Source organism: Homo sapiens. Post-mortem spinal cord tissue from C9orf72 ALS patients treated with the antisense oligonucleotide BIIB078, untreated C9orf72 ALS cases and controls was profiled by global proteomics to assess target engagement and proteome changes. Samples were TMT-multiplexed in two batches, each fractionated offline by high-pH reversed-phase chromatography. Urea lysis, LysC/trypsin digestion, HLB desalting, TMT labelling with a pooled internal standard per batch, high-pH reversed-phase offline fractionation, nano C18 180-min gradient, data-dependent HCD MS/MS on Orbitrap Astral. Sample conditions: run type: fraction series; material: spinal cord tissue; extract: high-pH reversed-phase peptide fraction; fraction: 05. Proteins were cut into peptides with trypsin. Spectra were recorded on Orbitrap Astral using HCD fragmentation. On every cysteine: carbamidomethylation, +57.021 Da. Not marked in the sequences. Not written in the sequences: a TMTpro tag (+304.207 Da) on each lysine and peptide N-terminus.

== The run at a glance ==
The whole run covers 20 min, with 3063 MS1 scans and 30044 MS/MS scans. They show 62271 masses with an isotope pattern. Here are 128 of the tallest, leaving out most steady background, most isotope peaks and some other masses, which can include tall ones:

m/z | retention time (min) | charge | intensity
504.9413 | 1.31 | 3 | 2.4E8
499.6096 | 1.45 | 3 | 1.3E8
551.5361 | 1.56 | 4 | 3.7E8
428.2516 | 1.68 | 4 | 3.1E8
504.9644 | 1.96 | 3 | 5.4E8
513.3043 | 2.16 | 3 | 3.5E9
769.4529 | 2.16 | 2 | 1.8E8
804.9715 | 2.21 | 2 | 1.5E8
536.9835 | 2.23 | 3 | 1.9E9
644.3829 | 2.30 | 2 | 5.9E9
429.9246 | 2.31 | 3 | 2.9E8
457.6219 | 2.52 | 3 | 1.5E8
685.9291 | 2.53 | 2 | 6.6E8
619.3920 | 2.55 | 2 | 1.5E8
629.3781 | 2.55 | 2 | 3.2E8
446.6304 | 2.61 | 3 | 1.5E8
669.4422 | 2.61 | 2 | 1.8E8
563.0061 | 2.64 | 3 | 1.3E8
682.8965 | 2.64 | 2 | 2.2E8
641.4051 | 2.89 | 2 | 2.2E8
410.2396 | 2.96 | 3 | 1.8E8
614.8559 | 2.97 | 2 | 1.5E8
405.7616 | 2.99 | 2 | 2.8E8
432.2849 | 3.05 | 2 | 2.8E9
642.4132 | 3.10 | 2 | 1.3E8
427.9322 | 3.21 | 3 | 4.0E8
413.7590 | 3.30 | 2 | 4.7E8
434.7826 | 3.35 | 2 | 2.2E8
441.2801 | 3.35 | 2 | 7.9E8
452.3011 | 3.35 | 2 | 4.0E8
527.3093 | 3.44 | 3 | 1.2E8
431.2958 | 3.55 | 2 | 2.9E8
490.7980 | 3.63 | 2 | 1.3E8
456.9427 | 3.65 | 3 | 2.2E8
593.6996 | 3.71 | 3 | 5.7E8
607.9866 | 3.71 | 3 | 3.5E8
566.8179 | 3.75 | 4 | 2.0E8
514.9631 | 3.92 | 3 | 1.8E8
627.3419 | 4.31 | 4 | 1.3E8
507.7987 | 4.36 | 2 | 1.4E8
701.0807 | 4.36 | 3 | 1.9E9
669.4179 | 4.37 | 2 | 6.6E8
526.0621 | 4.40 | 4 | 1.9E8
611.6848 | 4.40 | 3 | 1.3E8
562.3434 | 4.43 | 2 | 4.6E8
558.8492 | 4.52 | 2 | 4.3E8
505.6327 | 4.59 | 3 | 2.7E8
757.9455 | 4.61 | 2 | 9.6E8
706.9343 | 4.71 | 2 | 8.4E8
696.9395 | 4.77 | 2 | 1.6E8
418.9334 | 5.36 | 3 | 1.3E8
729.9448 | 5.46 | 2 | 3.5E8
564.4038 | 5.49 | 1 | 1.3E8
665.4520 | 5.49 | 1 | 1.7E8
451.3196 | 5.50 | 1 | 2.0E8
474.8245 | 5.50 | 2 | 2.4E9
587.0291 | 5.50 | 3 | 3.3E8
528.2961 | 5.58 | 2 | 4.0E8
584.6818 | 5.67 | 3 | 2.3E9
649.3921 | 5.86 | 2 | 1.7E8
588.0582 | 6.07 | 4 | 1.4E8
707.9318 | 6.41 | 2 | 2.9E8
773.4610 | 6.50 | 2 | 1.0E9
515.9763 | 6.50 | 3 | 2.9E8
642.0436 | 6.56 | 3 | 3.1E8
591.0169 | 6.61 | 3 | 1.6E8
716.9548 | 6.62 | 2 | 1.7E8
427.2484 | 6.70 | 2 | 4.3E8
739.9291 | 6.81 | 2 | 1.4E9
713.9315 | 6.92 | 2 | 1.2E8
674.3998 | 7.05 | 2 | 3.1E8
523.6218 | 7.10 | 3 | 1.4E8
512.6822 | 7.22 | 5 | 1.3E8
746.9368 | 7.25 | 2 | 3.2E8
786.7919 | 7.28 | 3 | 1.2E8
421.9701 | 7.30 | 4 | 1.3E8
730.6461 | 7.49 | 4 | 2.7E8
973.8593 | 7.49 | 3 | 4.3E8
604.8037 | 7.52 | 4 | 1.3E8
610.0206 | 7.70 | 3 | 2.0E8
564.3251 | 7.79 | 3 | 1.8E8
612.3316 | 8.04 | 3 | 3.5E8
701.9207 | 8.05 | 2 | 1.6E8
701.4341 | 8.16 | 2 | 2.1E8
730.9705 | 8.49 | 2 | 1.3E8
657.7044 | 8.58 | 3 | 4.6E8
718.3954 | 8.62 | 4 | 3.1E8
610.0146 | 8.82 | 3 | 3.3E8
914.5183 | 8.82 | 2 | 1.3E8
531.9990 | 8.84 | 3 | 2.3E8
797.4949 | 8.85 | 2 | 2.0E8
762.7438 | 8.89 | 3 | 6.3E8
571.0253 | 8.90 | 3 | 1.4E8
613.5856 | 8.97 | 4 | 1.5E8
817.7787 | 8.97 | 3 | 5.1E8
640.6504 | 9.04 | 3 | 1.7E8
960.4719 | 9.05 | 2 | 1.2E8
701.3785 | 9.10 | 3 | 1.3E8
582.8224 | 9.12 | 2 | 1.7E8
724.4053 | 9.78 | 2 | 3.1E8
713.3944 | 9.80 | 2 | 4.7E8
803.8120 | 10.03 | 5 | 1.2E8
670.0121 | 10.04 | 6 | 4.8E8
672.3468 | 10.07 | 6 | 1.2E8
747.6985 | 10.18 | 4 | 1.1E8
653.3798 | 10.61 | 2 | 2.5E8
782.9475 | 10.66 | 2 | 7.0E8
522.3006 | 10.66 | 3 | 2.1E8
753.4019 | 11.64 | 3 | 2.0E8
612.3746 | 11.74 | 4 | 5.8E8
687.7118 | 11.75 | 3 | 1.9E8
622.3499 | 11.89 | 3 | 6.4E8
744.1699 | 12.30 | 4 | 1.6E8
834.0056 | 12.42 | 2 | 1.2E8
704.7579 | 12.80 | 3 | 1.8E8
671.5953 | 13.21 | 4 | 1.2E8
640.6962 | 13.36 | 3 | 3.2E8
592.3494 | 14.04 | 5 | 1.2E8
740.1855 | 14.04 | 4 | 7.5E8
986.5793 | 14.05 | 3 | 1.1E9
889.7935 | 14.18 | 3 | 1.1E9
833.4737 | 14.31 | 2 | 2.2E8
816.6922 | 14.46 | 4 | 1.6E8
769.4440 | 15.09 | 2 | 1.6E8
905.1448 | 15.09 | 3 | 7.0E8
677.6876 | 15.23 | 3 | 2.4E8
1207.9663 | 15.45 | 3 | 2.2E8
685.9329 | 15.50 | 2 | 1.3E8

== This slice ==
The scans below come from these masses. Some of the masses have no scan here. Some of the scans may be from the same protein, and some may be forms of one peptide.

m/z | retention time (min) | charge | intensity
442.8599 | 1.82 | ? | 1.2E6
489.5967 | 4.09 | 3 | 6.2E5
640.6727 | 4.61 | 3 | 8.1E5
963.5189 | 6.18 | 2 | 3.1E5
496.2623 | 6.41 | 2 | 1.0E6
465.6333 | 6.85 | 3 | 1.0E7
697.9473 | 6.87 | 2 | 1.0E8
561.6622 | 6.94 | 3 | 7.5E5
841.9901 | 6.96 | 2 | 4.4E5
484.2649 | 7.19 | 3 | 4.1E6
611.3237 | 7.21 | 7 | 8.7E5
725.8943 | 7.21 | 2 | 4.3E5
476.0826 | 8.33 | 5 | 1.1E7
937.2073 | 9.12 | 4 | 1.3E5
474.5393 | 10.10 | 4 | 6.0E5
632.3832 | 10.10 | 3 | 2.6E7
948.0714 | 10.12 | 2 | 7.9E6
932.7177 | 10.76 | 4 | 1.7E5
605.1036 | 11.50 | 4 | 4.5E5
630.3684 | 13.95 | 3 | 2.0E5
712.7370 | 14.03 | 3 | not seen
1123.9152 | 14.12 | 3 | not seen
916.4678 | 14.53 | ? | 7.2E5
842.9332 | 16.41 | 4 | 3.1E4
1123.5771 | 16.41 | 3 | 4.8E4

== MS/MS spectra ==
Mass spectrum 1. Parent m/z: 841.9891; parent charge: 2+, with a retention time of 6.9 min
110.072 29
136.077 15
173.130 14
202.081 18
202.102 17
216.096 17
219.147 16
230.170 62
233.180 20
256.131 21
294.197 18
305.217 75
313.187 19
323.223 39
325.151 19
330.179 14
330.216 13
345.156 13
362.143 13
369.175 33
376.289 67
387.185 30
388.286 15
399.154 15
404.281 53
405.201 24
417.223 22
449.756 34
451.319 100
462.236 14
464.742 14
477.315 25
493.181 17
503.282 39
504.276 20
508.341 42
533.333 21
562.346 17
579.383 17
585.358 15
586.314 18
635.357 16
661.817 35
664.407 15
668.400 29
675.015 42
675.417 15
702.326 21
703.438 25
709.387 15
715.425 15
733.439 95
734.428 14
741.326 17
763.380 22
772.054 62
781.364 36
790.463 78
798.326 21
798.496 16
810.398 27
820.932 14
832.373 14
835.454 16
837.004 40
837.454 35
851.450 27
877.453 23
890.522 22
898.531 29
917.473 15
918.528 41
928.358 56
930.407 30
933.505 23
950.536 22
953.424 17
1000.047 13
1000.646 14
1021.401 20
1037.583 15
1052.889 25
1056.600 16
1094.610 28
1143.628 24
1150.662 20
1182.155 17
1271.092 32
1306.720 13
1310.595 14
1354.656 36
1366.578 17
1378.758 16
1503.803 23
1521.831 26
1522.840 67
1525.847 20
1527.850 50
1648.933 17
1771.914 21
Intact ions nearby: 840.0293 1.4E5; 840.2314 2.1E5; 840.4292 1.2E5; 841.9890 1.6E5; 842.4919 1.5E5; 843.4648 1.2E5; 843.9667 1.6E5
Hits:
- VESIGQWQK: 99%
Source protein: Anoctamin-8 (ANO8, Q9HCE9)
Marked peaks:
305.217  whole tag
376.289  a1
387.185  ESIG internal
404.281  b1
451.319  y1
533.333  b2
562.346  y2-NH3
579.383  y2
715.425  b4-H2O
733.439  b4
790.463  b5
890.522  a6
918.528  b6
933.505  y5-NH3
950.536  y5
1150.662  y7

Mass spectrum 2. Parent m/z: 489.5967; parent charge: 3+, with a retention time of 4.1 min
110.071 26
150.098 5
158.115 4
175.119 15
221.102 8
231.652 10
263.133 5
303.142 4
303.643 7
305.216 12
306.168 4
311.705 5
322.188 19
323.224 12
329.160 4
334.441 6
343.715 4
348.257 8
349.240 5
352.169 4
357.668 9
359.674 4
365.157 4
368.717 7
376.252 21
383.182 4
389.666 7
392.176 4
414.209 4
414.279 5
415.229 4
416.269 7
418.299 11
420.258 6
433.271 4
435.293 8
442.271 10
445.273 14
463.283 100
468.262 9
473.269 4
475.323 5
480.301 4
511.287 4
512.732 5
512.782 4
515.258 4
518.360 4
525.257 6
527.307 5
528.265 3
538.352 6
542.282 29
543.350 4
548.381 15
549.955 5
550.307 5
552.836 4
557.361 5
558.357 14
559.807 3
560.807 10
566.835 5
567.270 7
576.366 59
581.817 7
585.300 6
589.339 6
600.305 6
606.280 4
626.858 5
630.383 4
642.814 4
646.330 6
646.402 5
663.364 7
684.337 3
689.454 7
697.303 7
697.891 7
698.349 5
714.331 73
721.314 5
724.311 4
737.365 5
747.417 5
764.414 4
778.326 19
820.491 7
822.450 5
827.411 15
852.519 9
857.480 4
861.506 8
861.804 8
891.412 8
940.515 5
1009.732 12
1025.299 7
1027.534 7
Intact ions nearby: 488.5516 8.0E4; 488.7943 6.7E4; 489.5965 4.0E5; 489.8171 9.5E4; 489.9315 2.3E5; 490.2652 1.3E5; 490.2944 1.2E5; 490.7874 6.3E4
Hits:
- ASLLGDM(ox)HFR: 99%
Source protein: RNA-binding protein FXR2 (FXR2, P51116)
Marked peaks:
110.071  imm. H
175.119  y1
303.643  y4++
305.216  whole tag
322.188  y2
348.257  a1
357.668  y6-CH4SO++
376.252  b1
389.666  y6++
435.293  a2
445.273  b2-H2O
463.283  b2
468.262  parent-CH4SO+++
542.282  y4-CH4SO
548.381  a3
558.357  b3-H2O
576.366  b3
606.280  y4
689.454  b4
714.331  y6-CH4SO
721.314  y5
778.326  y6
827.411  y7-CH4SO
861.506  b6
891.412  y7
1027.534  y9-CH4SO

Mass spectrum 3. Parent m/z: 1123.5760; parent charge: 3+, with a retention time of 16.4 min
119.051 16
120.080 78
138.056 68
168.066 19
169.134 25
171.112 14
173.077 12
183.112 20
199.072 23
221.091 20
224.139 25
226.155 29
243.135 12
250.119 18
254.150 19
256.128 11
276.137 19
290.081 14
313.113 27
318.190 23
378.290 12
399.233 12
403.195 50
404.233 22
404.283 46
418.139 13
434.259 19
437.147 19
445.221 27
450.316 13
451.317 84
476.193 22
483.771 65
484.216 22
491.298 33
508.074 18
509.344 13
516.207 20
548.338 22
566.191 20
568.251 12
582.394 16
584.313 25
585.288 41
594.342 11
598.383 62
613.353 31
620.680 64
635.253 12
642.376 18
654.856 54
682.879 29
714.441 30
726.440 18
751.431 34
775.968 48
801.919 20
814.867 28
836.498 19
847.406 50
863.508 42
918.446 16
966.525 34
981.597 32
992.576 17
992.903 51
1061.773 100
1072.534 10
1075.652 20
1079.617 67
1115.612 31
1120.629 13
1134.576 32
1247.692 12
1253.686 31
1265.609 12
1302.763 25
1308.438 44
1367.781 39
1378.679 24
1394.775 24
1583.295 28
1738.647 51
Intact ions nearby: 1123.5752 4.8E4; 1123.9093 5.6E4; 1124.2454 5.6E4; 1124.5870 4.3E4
Hits:
- VSM(ox)ILQSPAFCEELESMIQEQFK: 90%
Source protein: Alpha-adducin (ADD1, P35611)
Marked peaks:
120.080  imm. F
256.128  SPA internal
403.195  SPAF internal
404.283  b1
437.147  FCE internal
451.317  y1
476.193  PAFC internal
483.771  y5-NH3++
566.191  FCEE internal
598.383  y2
726.440  y3
751.431  b4
966.525  y5-NH3
992.576  b6
1079.617  b7
1247.692  b9
1394.775  b10

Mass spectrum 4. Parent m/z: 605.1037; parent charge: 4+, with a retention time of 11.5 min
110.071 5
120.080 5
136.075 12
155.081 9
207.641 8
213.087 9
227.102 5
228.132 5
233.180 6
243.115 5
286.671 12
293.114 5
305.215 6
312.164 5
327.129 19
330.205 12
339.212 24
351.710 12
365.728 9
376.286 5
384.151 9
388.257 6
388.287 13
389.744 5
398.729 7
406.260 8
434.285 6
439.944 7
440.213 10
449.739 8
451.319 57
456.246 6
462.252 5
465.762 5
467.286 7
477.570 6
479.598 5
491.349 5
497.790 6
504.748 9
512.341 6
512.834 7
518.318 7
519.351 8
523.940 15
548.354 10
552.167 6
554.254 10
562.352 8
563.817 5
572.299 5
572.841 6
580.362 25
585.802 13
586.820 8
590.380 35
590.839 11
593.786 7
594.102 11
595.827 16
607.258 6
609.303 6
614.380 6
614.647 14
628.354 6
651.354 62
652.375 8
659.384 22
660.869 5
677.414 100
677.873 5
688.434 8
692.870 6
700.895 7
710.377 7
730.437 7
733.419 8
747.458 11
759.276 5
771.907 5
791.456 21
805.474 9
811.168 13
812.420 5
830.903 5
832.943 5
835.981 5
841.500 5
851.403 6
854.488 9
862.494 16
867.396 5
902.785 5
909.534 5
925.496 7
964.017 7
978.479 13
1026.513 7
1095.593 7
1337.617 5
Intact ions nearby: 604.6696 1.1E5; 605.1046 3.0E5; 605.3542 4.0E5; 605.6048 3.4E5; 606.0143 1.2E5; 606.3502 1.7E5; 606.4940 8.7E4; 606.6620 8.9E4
Hits:
- TLASAGGPDNLVLLNPEK: 99%
Source protein: Alpha-adducin (ADD1, P35611)
Marked peaks:
305.215  whole tag
327.129  PDN internal
330.205  y3-H2O++
339.212  y3++
384.151  GPDN internal
406.260  b1
440.213  PDNL internal
451.319  y1
491.349  a2
519.351  b2
562.352  y2-H2O
580.362  y2
590.380  b3
677.414  b4
730.437  b5-H2O
791.456  y4
805.474  b6
862.494  b7

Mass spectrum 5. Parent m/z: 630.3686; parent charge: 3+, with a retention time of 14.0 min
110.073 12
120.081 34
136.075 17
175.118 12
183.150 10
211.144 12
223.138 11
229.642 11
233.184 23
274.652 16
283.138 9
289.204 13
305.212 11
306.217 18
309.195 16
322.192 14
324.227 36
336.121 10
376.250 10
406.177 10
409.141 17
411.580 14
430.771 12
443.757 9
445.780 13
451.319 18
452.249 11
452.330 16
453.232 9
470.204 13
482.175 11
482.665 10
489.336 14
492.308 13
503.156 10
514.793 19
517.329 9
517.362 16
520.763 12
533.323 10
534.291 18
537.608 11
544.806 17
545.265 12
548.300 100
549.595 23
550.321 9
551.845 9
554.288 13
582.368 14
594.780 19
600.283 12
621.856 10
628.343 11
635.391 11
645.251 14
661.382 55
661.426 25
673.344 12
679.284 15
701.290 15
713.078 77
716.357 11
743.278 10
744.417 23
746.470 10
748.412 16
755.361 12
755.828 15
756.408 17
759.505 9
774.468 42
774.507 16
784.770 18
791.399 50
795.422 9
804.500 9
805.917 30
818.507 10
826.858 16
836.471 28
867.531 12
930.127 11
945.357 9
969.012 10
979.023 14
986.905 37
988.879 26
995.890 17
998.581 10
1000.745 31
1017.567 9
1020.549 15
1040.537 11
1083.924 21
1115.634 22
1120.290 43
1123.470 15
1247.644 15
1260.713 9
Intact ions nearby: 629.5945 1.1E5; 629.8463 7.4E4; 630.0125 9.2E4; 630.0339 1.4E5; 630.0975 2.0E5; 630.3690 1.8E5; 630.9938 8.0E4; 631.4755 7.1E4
Hits:
- NELIPLIYLENPR via the M+1 peak: 99%
Source protein: Pregnancy zone protein (PZP, P20742)
Marked peaks:
136.075  imm. Y
175.118  y1
305.212  whole tag
548.300  b2
628.343  y5
661.382  b3
746.470  a4
774.468  b4
791.399  y6
1017.567  y8

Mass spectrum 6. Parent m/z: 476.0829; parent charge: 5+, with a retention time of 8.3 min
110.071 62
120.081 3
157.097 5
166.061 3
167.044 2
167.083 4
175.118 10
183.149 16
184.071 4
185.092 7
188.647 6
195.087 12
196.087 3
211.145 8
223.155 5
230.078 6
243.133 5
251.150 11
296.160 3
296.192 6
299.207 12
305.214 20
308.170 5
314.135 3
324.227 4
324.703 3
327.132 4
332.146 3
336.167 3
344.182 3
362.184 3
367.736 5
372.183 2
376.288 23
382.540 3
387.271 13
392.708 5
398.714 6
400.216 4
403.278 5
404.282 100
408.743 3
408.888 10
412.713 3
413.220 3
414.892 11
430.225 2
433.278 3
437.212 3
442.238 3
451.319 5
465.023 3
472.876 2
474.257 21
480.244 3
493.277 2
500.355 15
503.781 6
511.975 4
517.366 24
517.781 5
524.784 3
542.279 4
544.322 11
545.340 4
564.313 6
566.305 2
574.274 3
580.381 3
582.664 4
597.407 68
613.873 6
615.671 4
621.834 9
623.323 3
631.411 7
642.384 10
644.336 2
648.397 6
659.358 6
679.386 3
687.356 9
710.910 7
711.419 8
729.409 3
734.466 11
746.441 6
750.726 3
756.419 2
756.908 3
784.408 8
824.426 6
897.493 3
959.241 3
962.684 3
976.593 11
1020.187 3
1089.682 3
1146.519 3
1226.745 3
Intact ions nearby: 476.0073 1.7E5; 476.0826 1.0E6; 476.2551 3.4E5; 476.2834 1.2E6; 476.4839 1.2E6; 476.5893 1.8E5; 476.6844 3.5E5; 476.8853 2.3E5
Hits:
- VINDPIHGHIELHPLLVR: 99%
Source protein: Deoxynucleoside triphosphate triphosphohydrolase SAMHD1 (SAMHD1, Q9Y3Z3)
Marked peaks:
110.071  imm. H
175.118  y1
183.149  PI-CO internal
195.087  HG internal
211.145  PI internal
223.155  IH-CO internal
230.078  ND internal
243.133  IE internal
251.150  IH internal
299.207  y5++
305.214  whole tag
308.170  IHG internal
324.227  PLL internal
327.132  NDP internal
332.146  HGH internal
367.736  y6++
376.288  a1
387.271  y3
404.282  b1
437.212  GHIE internal
493.277  HIEL internal
500.355  y4
511.975  y13+++
517.366  b2
542.279  PIHGH internal
544.322  y14+++
545.340  y9++
580.381  y5-NH3
582.664  y15+++
597.407  y5
613.873  y10++
631.411  b3
642.384  y11++
710.910  y12++
729.409  b4-NH3
734.466  y6
746.441  b4
756.419  b11-H2O++
756.908  b11-NH3++
976.593  y8
1089.682  y9
1226.745  y10

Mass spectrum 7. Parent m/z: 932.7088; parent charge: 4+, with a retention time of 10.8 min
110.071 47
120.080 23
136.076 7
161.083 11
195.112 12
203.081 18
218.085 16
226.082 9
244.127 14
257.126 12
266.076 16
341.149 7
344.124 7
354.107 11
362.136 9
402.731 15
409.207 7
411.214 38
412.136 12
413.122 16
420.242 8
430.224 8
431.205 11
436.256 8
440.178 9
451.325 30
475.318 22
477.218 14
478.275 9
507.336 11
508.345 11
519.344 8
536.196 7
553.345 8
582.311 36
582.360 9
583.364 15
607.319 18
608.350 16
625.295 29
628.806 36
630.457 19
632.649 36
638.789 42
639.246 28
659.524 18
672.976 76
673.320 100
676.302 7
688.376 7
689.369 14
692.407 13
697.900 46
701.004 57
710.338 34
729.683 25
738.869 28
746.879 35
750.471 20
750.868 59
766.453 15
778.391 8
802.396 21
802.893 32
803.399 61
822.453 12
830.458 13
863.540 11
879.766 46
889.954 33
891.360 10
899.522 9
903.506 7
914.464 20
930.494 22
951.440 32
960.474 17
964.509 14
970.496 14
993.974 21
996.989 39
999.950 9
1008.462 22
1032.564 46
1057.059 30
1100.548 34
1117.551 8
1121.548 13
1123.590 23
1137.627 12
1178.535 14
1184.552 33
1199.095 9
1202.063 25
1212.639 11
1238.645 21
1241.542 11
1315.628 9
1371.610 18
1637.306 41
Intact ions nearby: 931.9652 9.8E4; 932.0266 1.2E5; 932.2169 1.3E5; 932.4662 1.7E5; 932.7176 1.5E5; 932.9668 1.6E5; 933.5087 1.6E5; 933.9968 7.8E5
Hits:
- NARPEDLMNMQHCNLLCLPENYQMK: 90%
Source protein: N-alpha-acetyltransferase 10 (NAA10, P41227)
Marked peaks:
110.071  imm. H
136.076  imm. Y
451.325  y1
582.360  y2
607.319  y7++
692.407  y3-H2O
710.338  b15+++
738.869  b10++
802.893  b11++
803.399  b11++ isotope
951.440  b13++
970.496  b6-NH3
999.950  b14-NH3++
1008.462  b14++
1117.551  y15-H2O++
1121.548  b16++

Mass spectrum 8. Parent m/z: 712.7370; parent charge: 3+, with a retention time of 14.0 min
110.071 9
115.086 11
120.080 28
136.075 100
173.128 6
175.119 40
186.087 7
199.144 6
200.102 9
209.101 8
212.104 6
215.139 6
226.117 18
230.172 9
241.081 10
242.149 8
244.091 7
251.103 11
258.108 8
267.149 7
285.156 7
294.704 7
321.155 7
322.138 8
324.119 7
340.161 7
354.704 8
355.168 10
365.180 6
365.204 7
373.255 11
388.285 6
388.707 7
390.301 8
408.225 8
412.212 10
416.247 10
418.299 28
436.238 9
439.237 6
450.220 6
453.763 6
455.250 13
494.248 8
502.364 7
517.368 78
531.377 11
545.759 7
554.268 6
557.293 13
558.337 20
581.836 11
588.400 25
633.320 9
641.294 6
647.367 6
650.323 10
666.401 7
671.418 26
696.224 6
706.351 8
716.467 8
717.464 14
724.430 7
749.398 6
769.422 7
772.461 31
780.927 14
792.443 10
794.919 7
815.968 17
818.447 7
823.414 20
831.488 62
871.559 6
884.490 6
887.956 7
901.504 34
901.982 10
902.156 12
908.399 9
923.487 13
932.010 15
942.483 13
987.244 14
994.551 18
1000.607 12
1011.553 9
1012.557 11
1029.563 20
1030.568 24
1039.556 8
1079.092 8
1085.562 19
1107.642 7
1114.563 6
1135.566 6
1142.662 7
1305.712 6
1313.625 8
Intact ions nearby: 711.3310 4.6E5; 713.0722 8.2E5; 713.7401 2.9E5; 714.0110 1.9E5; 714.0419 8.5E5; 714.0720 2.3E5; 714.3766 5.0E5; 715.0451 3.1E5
Hits:
- LVAQDYLQETLGQVVR: 99%
Source protein: RAS protein activator like-3 (RASAL3, Q86YV0)
Marked peaks:
136.075  imm. Y
175.119  y1
186.087  GQ internal
199.144  VV internal
200.102  AQ internal
215.139  TL internal
242.149  LQ internal
244.091  QD internal
258.108  QE internal
285.156  GQV internal
373.255  y3
390.301  a1
418.299  b1
517.368  b2
558.337  y5
588.400  b3
671.418  y6
716.467  b4
772.461  y7
831.488  b5
884.490  y8-NH3
901.504  y8
994.551  b6
1011.553  y9-H2O
1012.557  y9-NH3
1029.563  y9
1030.568  y9 isotope
1107.642  b7
1142.662  y10
1305.712  y11

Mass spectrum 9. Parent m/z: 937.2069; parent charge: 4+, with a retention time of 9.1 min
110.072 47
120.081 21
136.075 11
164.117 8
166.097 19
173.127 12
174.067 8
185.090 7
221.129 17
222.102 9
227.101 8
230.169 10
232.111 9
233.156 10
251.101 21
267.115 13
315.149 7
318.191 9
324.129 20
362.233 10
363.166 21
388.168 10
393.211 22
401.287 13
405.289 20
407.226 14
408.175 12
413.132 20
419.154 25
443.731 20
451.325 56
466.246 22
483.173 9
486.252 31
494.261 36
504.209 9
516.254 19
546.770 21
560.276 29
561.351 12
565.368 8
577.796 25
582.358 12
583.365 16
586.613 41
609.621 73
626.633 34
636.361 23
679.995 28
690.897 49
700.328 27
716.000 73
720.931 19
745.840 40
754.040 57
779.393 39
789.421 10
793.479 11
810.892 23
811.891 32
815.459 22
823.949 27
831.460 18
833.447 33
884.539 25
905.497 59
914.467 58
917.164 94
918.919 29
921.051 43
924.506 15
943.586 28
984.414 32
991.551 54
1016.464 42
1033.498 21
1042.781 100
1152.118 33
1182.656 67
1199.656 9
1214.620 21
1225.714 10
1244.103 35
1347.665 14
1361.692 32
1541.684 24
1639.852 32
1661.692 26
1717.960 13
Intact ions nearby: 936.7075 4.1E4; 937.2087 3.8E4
Hits: unassigned

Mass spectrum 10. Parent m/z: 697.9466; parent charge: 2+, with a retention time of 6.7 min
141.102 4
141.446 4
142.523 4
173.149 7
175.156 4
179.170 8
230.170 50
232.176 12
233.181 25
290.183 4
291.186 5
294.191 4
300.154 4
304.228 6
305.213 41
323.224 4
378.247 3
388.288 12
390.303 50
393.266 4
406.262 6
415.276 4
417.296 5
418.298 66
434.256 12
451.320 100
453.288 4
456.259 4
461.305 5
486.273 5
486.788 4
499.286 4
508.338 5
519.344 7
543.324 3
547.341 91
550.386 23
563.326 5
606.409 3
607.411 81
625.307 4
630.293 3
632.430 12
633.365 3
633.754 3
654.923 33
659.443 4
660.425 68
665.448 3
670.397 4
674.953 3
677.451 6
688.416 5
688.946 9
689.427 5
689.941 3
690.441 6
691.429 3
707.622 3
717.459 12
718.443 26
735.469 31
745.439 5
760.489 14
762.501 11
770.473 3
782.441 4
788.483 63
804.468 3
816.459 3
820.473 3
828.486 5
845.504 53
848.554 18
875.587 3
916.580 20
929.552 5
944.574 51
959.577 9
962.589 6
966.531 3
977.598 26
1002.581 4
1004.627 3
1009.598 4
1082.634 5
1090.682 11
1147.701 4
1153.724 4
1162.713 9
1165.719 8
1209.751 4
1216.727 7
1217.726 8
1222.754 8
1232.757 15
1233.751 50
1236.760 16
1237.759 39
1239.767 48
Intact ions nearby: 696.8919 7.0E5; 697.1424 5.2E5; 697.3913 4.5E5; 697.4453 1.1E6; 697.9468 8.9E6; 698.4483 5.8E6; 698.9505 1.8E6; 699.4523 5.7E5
Hits:
- LELQGVK: 99%
Source protein: Glyoxalase domain-containing protein 4 (GLOD4, Q9HC38)
Marked peaks:
305.213  whole tag
390.303  a1
418.298  b1
451.320  y1
519.344  a2
547.341  b2
550.386  y2
607.411  y3
632.430  a3
660.425  b3
688.946  parent-H2O++
689.427  parent-NH3++
717.459  y4-H2O
718.443  y4-NH3
735.469  y4
760.489  a4
770.473  b4-H2O
788.483  b4
828.486  b5-NH3
845.504  b5
848.554  y5
916.580  a6
944.574  b6
959.577  y6-H2O
977.598  y6

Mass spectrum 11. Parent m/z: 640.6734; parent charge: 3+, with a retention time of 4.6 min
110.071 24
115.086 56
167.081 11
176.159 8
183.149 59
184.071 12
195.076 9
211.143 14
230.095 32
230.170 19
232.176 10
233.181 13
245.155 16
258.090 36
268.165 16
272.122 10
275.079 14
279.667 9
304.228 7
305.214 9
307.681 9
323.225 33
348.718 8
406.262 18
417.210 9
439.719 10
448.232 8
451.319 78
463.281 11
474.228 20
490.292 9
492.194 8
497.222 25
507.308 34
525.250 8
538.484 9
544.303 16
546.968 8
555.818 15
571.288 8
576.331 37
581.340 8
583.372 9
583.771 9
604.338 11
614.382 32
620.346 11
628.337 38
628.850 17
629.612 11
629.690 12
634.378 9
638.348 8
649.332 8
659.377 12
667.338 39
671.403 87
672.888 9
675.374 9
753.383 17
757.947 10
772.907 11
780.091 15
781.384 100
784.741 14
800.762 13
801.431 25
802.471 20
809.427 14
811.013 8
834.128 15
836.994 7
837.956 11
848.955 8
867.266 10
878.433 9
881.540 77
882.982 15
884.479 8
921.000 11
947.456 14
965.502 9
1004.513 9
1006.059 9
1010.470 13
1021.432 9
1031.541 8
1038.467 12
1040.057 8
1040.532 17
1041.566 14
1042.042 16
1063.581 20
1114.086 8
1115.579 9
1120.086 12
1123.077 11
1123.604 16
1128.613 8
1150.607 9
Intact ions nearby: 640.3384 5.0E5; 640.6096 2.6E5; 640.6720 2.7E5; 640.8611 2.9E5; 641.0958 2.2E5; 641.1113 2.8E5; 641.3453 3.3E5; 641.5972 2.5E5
Hits:
- TTCNPCPLGYK via the M+1 peak: 99%
Source protein: von Willebrand factor (VWF, P04275)
Marked peaks:
268.165  PLG internal
305.214  whole tag
406.262  b1
451.319  y1
507.308  b2
525.250  PCPLG internal
614.382  y2
649.332  b3-H2O
667.338  b3
671.403  y3
753.383  a4
781.384  b4
878.433  b5
881.540  y5
1010.470  a6
1021.432  b6-NH3
1038.467  b6
1041.566  y6

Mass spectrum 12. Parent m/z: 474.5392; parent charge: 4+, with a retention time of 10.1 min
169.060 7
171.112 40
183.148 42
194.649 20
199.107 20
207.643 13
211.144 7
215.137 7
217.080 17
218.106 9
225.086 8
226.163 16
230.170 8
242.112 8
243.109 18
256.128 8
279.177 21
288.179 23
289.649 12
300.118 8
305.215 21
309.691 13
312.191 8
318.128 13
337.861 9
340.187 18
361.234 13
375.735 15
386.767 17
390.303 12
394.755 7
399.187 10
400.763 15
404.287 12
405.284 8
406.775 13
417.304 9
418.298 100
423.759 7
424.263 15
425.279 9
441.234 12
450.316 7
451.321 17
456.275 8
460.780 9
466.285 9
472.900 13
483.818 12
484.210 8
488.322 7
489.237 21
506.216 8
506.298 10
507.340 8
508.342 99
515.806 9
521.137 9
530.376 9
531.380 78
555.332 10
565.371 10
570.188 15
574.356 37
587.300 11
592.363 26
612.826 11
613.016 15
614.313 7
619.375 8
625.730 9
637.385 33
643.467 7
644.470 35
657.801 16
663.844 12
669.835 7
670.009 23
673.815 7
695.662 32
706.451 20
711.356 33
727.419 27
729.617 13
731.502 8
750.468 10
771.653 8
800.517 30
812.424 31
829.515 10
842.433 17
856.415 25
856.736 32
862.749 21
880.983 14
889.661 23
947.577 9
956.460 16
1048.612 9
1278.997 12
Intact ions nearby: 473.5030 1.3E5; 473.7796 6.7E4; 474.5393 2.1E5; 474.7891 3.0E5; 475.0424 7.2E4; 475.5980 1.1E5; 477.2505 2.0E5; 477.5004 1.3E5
Hits:
- LLLSSETPIEGK: 99%
Source protein: Adipocyte plasma membrane-associated protein (APMAP, Q9HDC9)
Marked peaks:
226.163  y1++
300.118  SET-H2O internal
305.215  whole tag
312.191  TPI internal
318.128  SET internal
340.187  PIE internal
375.735  y4++
390.303  a1
418.298  b1
424.263  y5++
441.234  ETPI internal
451.321  y1
508.342  y2
531.380  b2
619.375  y3-H2O
637.385  y3
644.470  b3
731.502  b4
750.468  y4
800.517  b5-H2O
829.515  y5-H2O
947.577  b6
1048.612  b7

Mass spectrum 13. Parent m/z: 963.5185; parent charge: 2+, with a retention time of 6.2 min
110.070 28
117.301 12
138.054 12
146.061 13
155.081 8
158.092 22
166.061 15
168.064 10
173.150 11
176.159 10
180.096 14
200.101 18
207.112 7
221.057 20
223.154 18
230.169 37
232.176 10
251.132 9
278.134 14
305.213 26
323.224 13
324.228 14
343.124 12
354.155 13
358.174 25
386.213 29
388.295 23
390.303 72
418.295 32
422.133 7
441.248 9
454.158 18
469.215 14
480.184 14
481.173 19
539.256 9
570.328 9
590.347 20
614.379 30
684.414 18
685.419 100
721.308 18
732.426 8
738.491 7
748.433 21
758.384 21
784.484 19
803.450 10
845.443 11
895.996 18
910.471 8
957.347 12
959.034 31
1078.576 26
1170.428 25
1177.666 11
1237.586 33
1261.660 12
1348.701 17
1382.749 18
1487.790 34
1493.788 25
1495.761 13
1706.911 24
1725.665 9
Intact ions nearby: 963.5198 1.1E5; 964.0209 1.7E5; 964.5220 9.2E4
Hits:
- IGDGM(ox)NAYVAYK: 90%
Source protein: Sorting nexin-1 (SNX1, Q13596)
Marked peaks:
305.213  whole tag
390.303  a1
418.295  b1
590.347  b3
614.379  y2
685.419  y3
784.484  y4

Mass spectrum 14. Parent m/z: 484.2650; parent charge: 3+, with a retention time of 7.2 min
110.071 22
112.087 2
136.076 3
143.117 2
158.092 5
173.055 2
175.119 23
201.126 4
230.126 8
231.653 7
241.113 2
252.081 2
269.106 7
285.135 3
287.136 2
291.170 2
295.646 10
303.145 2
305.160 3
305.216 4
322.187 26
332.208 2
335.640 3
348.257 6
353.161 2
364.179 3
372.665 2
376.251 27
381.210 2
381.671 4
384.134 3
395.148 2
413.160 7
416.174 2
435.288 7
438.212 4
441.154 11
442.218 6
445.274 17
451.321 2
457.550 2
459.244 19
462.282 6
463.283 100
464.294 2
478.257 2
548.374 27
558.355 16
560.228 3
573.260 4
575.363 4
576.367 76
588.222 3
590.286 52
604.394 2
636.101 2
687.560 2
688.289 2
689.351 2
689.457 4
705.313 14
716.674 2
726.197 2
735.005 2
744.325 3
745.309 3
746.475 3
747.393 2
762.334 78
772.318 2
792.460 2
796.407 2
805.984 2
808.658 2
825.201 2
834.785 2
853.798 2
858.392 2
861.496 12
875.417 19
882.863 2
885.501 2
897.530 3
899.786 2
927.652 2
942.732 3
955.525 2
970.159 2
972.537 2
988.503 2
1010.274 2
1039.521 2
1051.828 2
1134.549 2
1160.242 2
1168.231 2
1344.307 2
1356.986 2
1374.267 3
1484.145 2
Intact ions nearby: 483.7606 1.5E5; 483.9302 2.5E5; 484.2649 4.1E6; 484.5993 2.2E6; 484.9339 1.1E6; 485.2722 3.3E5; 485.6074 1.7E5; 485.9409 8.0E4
Against scan 2, this peptide measures about 16.00 Da lighter. Shared peaks include that scan's b1, b2, b3, b4, b6, y1 and y2. Moved by the same mass, divided by the ion's charge: that scan's y4 to 590.286, y4++ to 295.646, y5 to 705.313, y6 to 762.334, y6++ to 381.671.
Hits:
- ASLLGDMHFR: 99%
Source protein: RNA-binding protein FXR2 (FXR2, P51116)
Marked peaks:
110.071  imm. H
112.087  imm. R-NH3
158.092  y1-NH3
173.055  GD internal
175.119  y1
230.126  y3++
241.113  MH-CO internal
269.106  MH internal
285.135  HF internal
287.136  y4-NH3++
295.646  y4++
305.160  y2-NH3
305.216  whole tag
322.187  y2
348.257  a1
353.161  y5++
372.665  y6-H2O++
376.251  b1
381.671  y6++
384.134  DMH internal
416.174  MHF internal
435.288  a2
438.212  y7++
441.154  GDMH internal
442.218  y3-NH3
445.274  b2-H2O
459.244  y3
463.283  b2
478.257  parent-H2O+++
548.374  a3
558.355  b3-H2O
573.260  y4-NH3
576.367  b3
590.286  y4
688.289  y5-NH3
689.457  b4
705.313  y5
744.325  y6-H2O
745.309  y6-NH3
746.475  b5
762.334  y6
858.392  y7-NH3
861.496  b6
875.417  y7
988.503  y8

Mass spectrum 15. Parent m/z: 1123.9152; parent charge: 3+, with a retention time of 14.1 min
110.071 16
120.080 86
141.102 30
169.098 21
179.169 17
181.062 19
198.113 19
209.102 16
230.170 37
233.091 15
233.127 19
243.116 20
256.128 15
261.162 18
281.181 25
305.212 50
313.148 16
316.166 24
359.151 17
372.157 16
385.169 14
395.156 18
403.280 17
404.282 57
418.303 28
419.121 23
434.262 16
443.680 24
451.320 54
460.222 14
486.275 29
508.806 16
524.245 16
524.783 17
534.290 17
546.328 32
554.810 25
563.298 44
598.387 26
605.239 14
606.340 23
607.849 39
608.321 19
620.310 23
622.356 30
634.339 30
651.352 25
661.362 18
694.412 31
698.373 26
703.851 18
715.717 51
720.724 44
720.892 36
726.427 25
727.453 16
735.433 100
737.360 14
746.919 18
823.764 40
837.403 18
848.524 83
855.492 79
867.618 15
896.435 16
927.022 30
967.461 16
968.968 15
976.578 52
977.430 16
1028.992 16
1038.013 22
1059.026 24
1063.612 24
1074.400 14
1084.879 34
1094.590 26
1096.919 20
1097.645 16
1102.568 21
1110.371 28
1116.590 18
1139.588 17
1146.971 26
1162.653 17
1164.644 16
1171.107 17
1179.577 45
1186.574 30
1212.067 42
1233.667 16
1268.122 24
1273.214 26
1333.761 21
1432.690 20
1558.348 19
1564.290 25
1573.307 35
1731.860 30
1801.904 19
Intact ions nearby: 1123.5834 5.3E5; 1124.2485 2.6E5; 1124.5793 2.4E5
Hits:
- VSMILQSPAFCEELESM(ox)IQEQFK via the M+1 peak: 75%
- other: 25%
Source protein: Alpha-adducin (ADD1, P35611), if the peptide is right
Marked peaks:
120.080  imm. F
256.128  SPA internal
305.212  whole tag
313.148  QSP internal
316.166  PAF internal
404.282  b1
419.121  CEE internal
451.320  y1
486.275  MILQ internal
598.387  y2
605.239  PAFCE internal
622.356  b3
735.433  b4
848.524  b5
855.492  y4
976.578  b6
1063.612  b7

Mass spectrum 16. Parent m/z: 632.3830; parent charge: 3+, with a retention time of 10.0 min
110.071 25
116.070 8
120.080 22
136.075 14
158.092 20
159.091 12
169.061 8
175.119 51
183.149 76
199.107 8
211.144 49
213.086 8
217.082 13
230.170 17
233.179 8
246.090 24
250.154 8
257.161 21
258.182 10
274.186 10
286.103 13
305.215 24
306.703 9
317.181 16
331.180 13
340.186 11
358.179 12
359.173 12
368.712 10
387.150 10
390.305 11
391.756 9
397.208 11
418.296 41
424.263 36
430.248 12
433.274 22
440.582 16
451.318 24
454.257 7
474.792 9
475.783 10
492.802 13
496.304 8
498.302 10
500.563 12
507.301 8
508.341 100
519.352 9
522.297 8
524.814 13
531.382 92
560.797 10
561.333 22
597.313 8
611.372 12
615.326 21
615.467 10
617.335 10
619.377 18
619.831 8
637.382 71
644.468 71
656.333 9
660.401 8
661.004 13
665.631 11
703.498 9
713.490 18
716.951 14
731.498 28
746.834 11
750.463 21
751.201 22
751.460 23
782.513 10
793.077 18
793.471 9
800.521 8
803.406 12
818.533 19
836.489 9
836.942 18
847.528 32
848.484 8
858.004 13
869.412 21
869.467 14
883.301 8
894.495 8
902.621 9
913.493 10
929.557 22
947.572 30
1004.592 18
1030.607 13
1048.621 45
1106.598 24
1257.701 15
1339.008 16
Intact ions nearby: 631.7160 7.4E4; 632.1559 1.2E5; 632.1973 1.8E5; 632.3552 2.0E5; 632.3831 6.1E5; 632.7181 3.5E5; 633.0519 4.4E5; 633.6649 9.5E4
Same neutral mass as scan 12, in a different charge state and at about the same time. Shared peaks include scan 12's b4, b6, b7, y1, y2, y3, y4 and y5++.
Hits:
- LLLSSETPIEGK: 99%
Source protein: Adipocyte plasma membrane-associated protein (APMAP, Q9HDC9)
Marked peaks:
305.215  whole tag
340.186  PIE internal
390.305  a1
397.208  PIEG internal
418.296  b1
424.263  y5++
451.318  y1
474.792  y6++
508.341  y2
531.382  b2
617.335  y9-H2O++
619.377  y3-H2O
637.382  y3
644.468  b3
703.498  a4
713.490  b4-H2O
731.498  b4
750.463  y4
800.521  b5-H2O
818.533  b5
847.528  y5
929.557  b6-H2O
947.572  b6
1030.607  b7-H2O
1048.621  b7

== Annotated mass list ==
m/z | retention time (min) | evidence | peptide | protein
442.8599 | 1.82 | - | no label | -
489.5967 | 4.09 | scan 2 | ASLLGDM(ox)HFR | FXR2
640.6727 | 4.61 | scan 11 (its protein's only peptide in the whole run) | TTCNPCPLGYK via the M+1 peak | VWF (rests on one peptide)
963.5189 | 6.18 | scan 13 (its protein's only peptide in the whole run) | IGDGM(ox)NAYVAYK | SNX1 (rests on one peptide)
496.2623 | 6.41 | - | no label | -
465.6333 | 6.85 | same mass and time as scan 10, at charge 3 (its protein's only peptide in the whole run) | LELQGVK | GLOD4 (rests on one peptide)
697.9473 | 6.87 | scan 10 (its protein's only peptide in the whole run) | LELQGVK | GLOD4 (rests on one peptide)
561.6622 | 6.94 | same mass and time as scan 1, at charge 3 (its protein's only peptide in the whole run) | VESIGQWQK | ANO8 (rests on one peptide)
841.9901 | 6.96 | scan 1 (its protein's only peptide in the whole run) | VESIGQWQK | ANO8 (rests on one peptide)
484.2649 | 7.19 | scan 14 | ASLLGDMHFR | FXR2
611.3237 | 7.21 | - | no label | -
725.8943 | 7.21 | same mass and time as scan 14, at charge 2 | ASLLGDMHFR | FXR2
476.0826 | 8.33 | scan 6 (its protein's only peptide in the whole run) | VINDPIHGHIELHPLLVR | SAMHD1 (rests on one peptide)
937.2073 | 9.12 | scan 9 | no label | -
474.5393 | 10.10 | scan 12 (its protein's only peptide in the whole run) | LLLSSETPIEGK | APMAP (rests on one peptide)
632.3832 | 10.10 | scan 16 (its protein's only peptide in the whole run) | LLLSSETPIEGK | APMAP (rests on one peptide)
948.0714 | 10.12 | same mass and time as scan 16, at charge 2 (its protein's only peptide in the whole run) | LLLSSETPIEGK | APMAP (rests on one peptide)
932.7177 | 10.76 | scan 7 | NARPEDLMNMQHCNLLCLPENYQMK | NAA10
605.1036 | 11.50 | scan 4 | TLASAGGPDNLVLLNPEK | ADD1
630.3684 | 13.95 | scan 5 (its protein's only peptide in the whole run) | NELIPLIYLENPR via the M+1 peak | PZP (rests on one peptide)
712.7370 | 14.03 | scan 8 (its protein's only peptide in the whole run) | LVAQDYLQETLGQVVR | RASAL3 (rests on one peptide)
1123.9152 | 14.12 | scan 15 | VSMILQSPAFCEELESM(ox)IQEQFK via the M+1 peak (uncertain) | ADD1, if the peptide is right
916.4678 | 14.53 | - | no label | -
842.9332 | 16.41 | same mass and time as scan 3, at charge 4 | VSM(ox)ILQSPAFCEELESMIQEQFK | ADD1
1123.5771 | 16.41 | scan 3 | VSM(ox)ILQSPAFCEELESMIQEQFK | ADD1

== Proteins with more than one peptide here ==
- Scans 3 and 4: 2 peptides of Alpha-adducin (ADD1, P35611). These scans cover residues 58-80 and 331-348 of its 737 residues. Scan 15 may belong here too.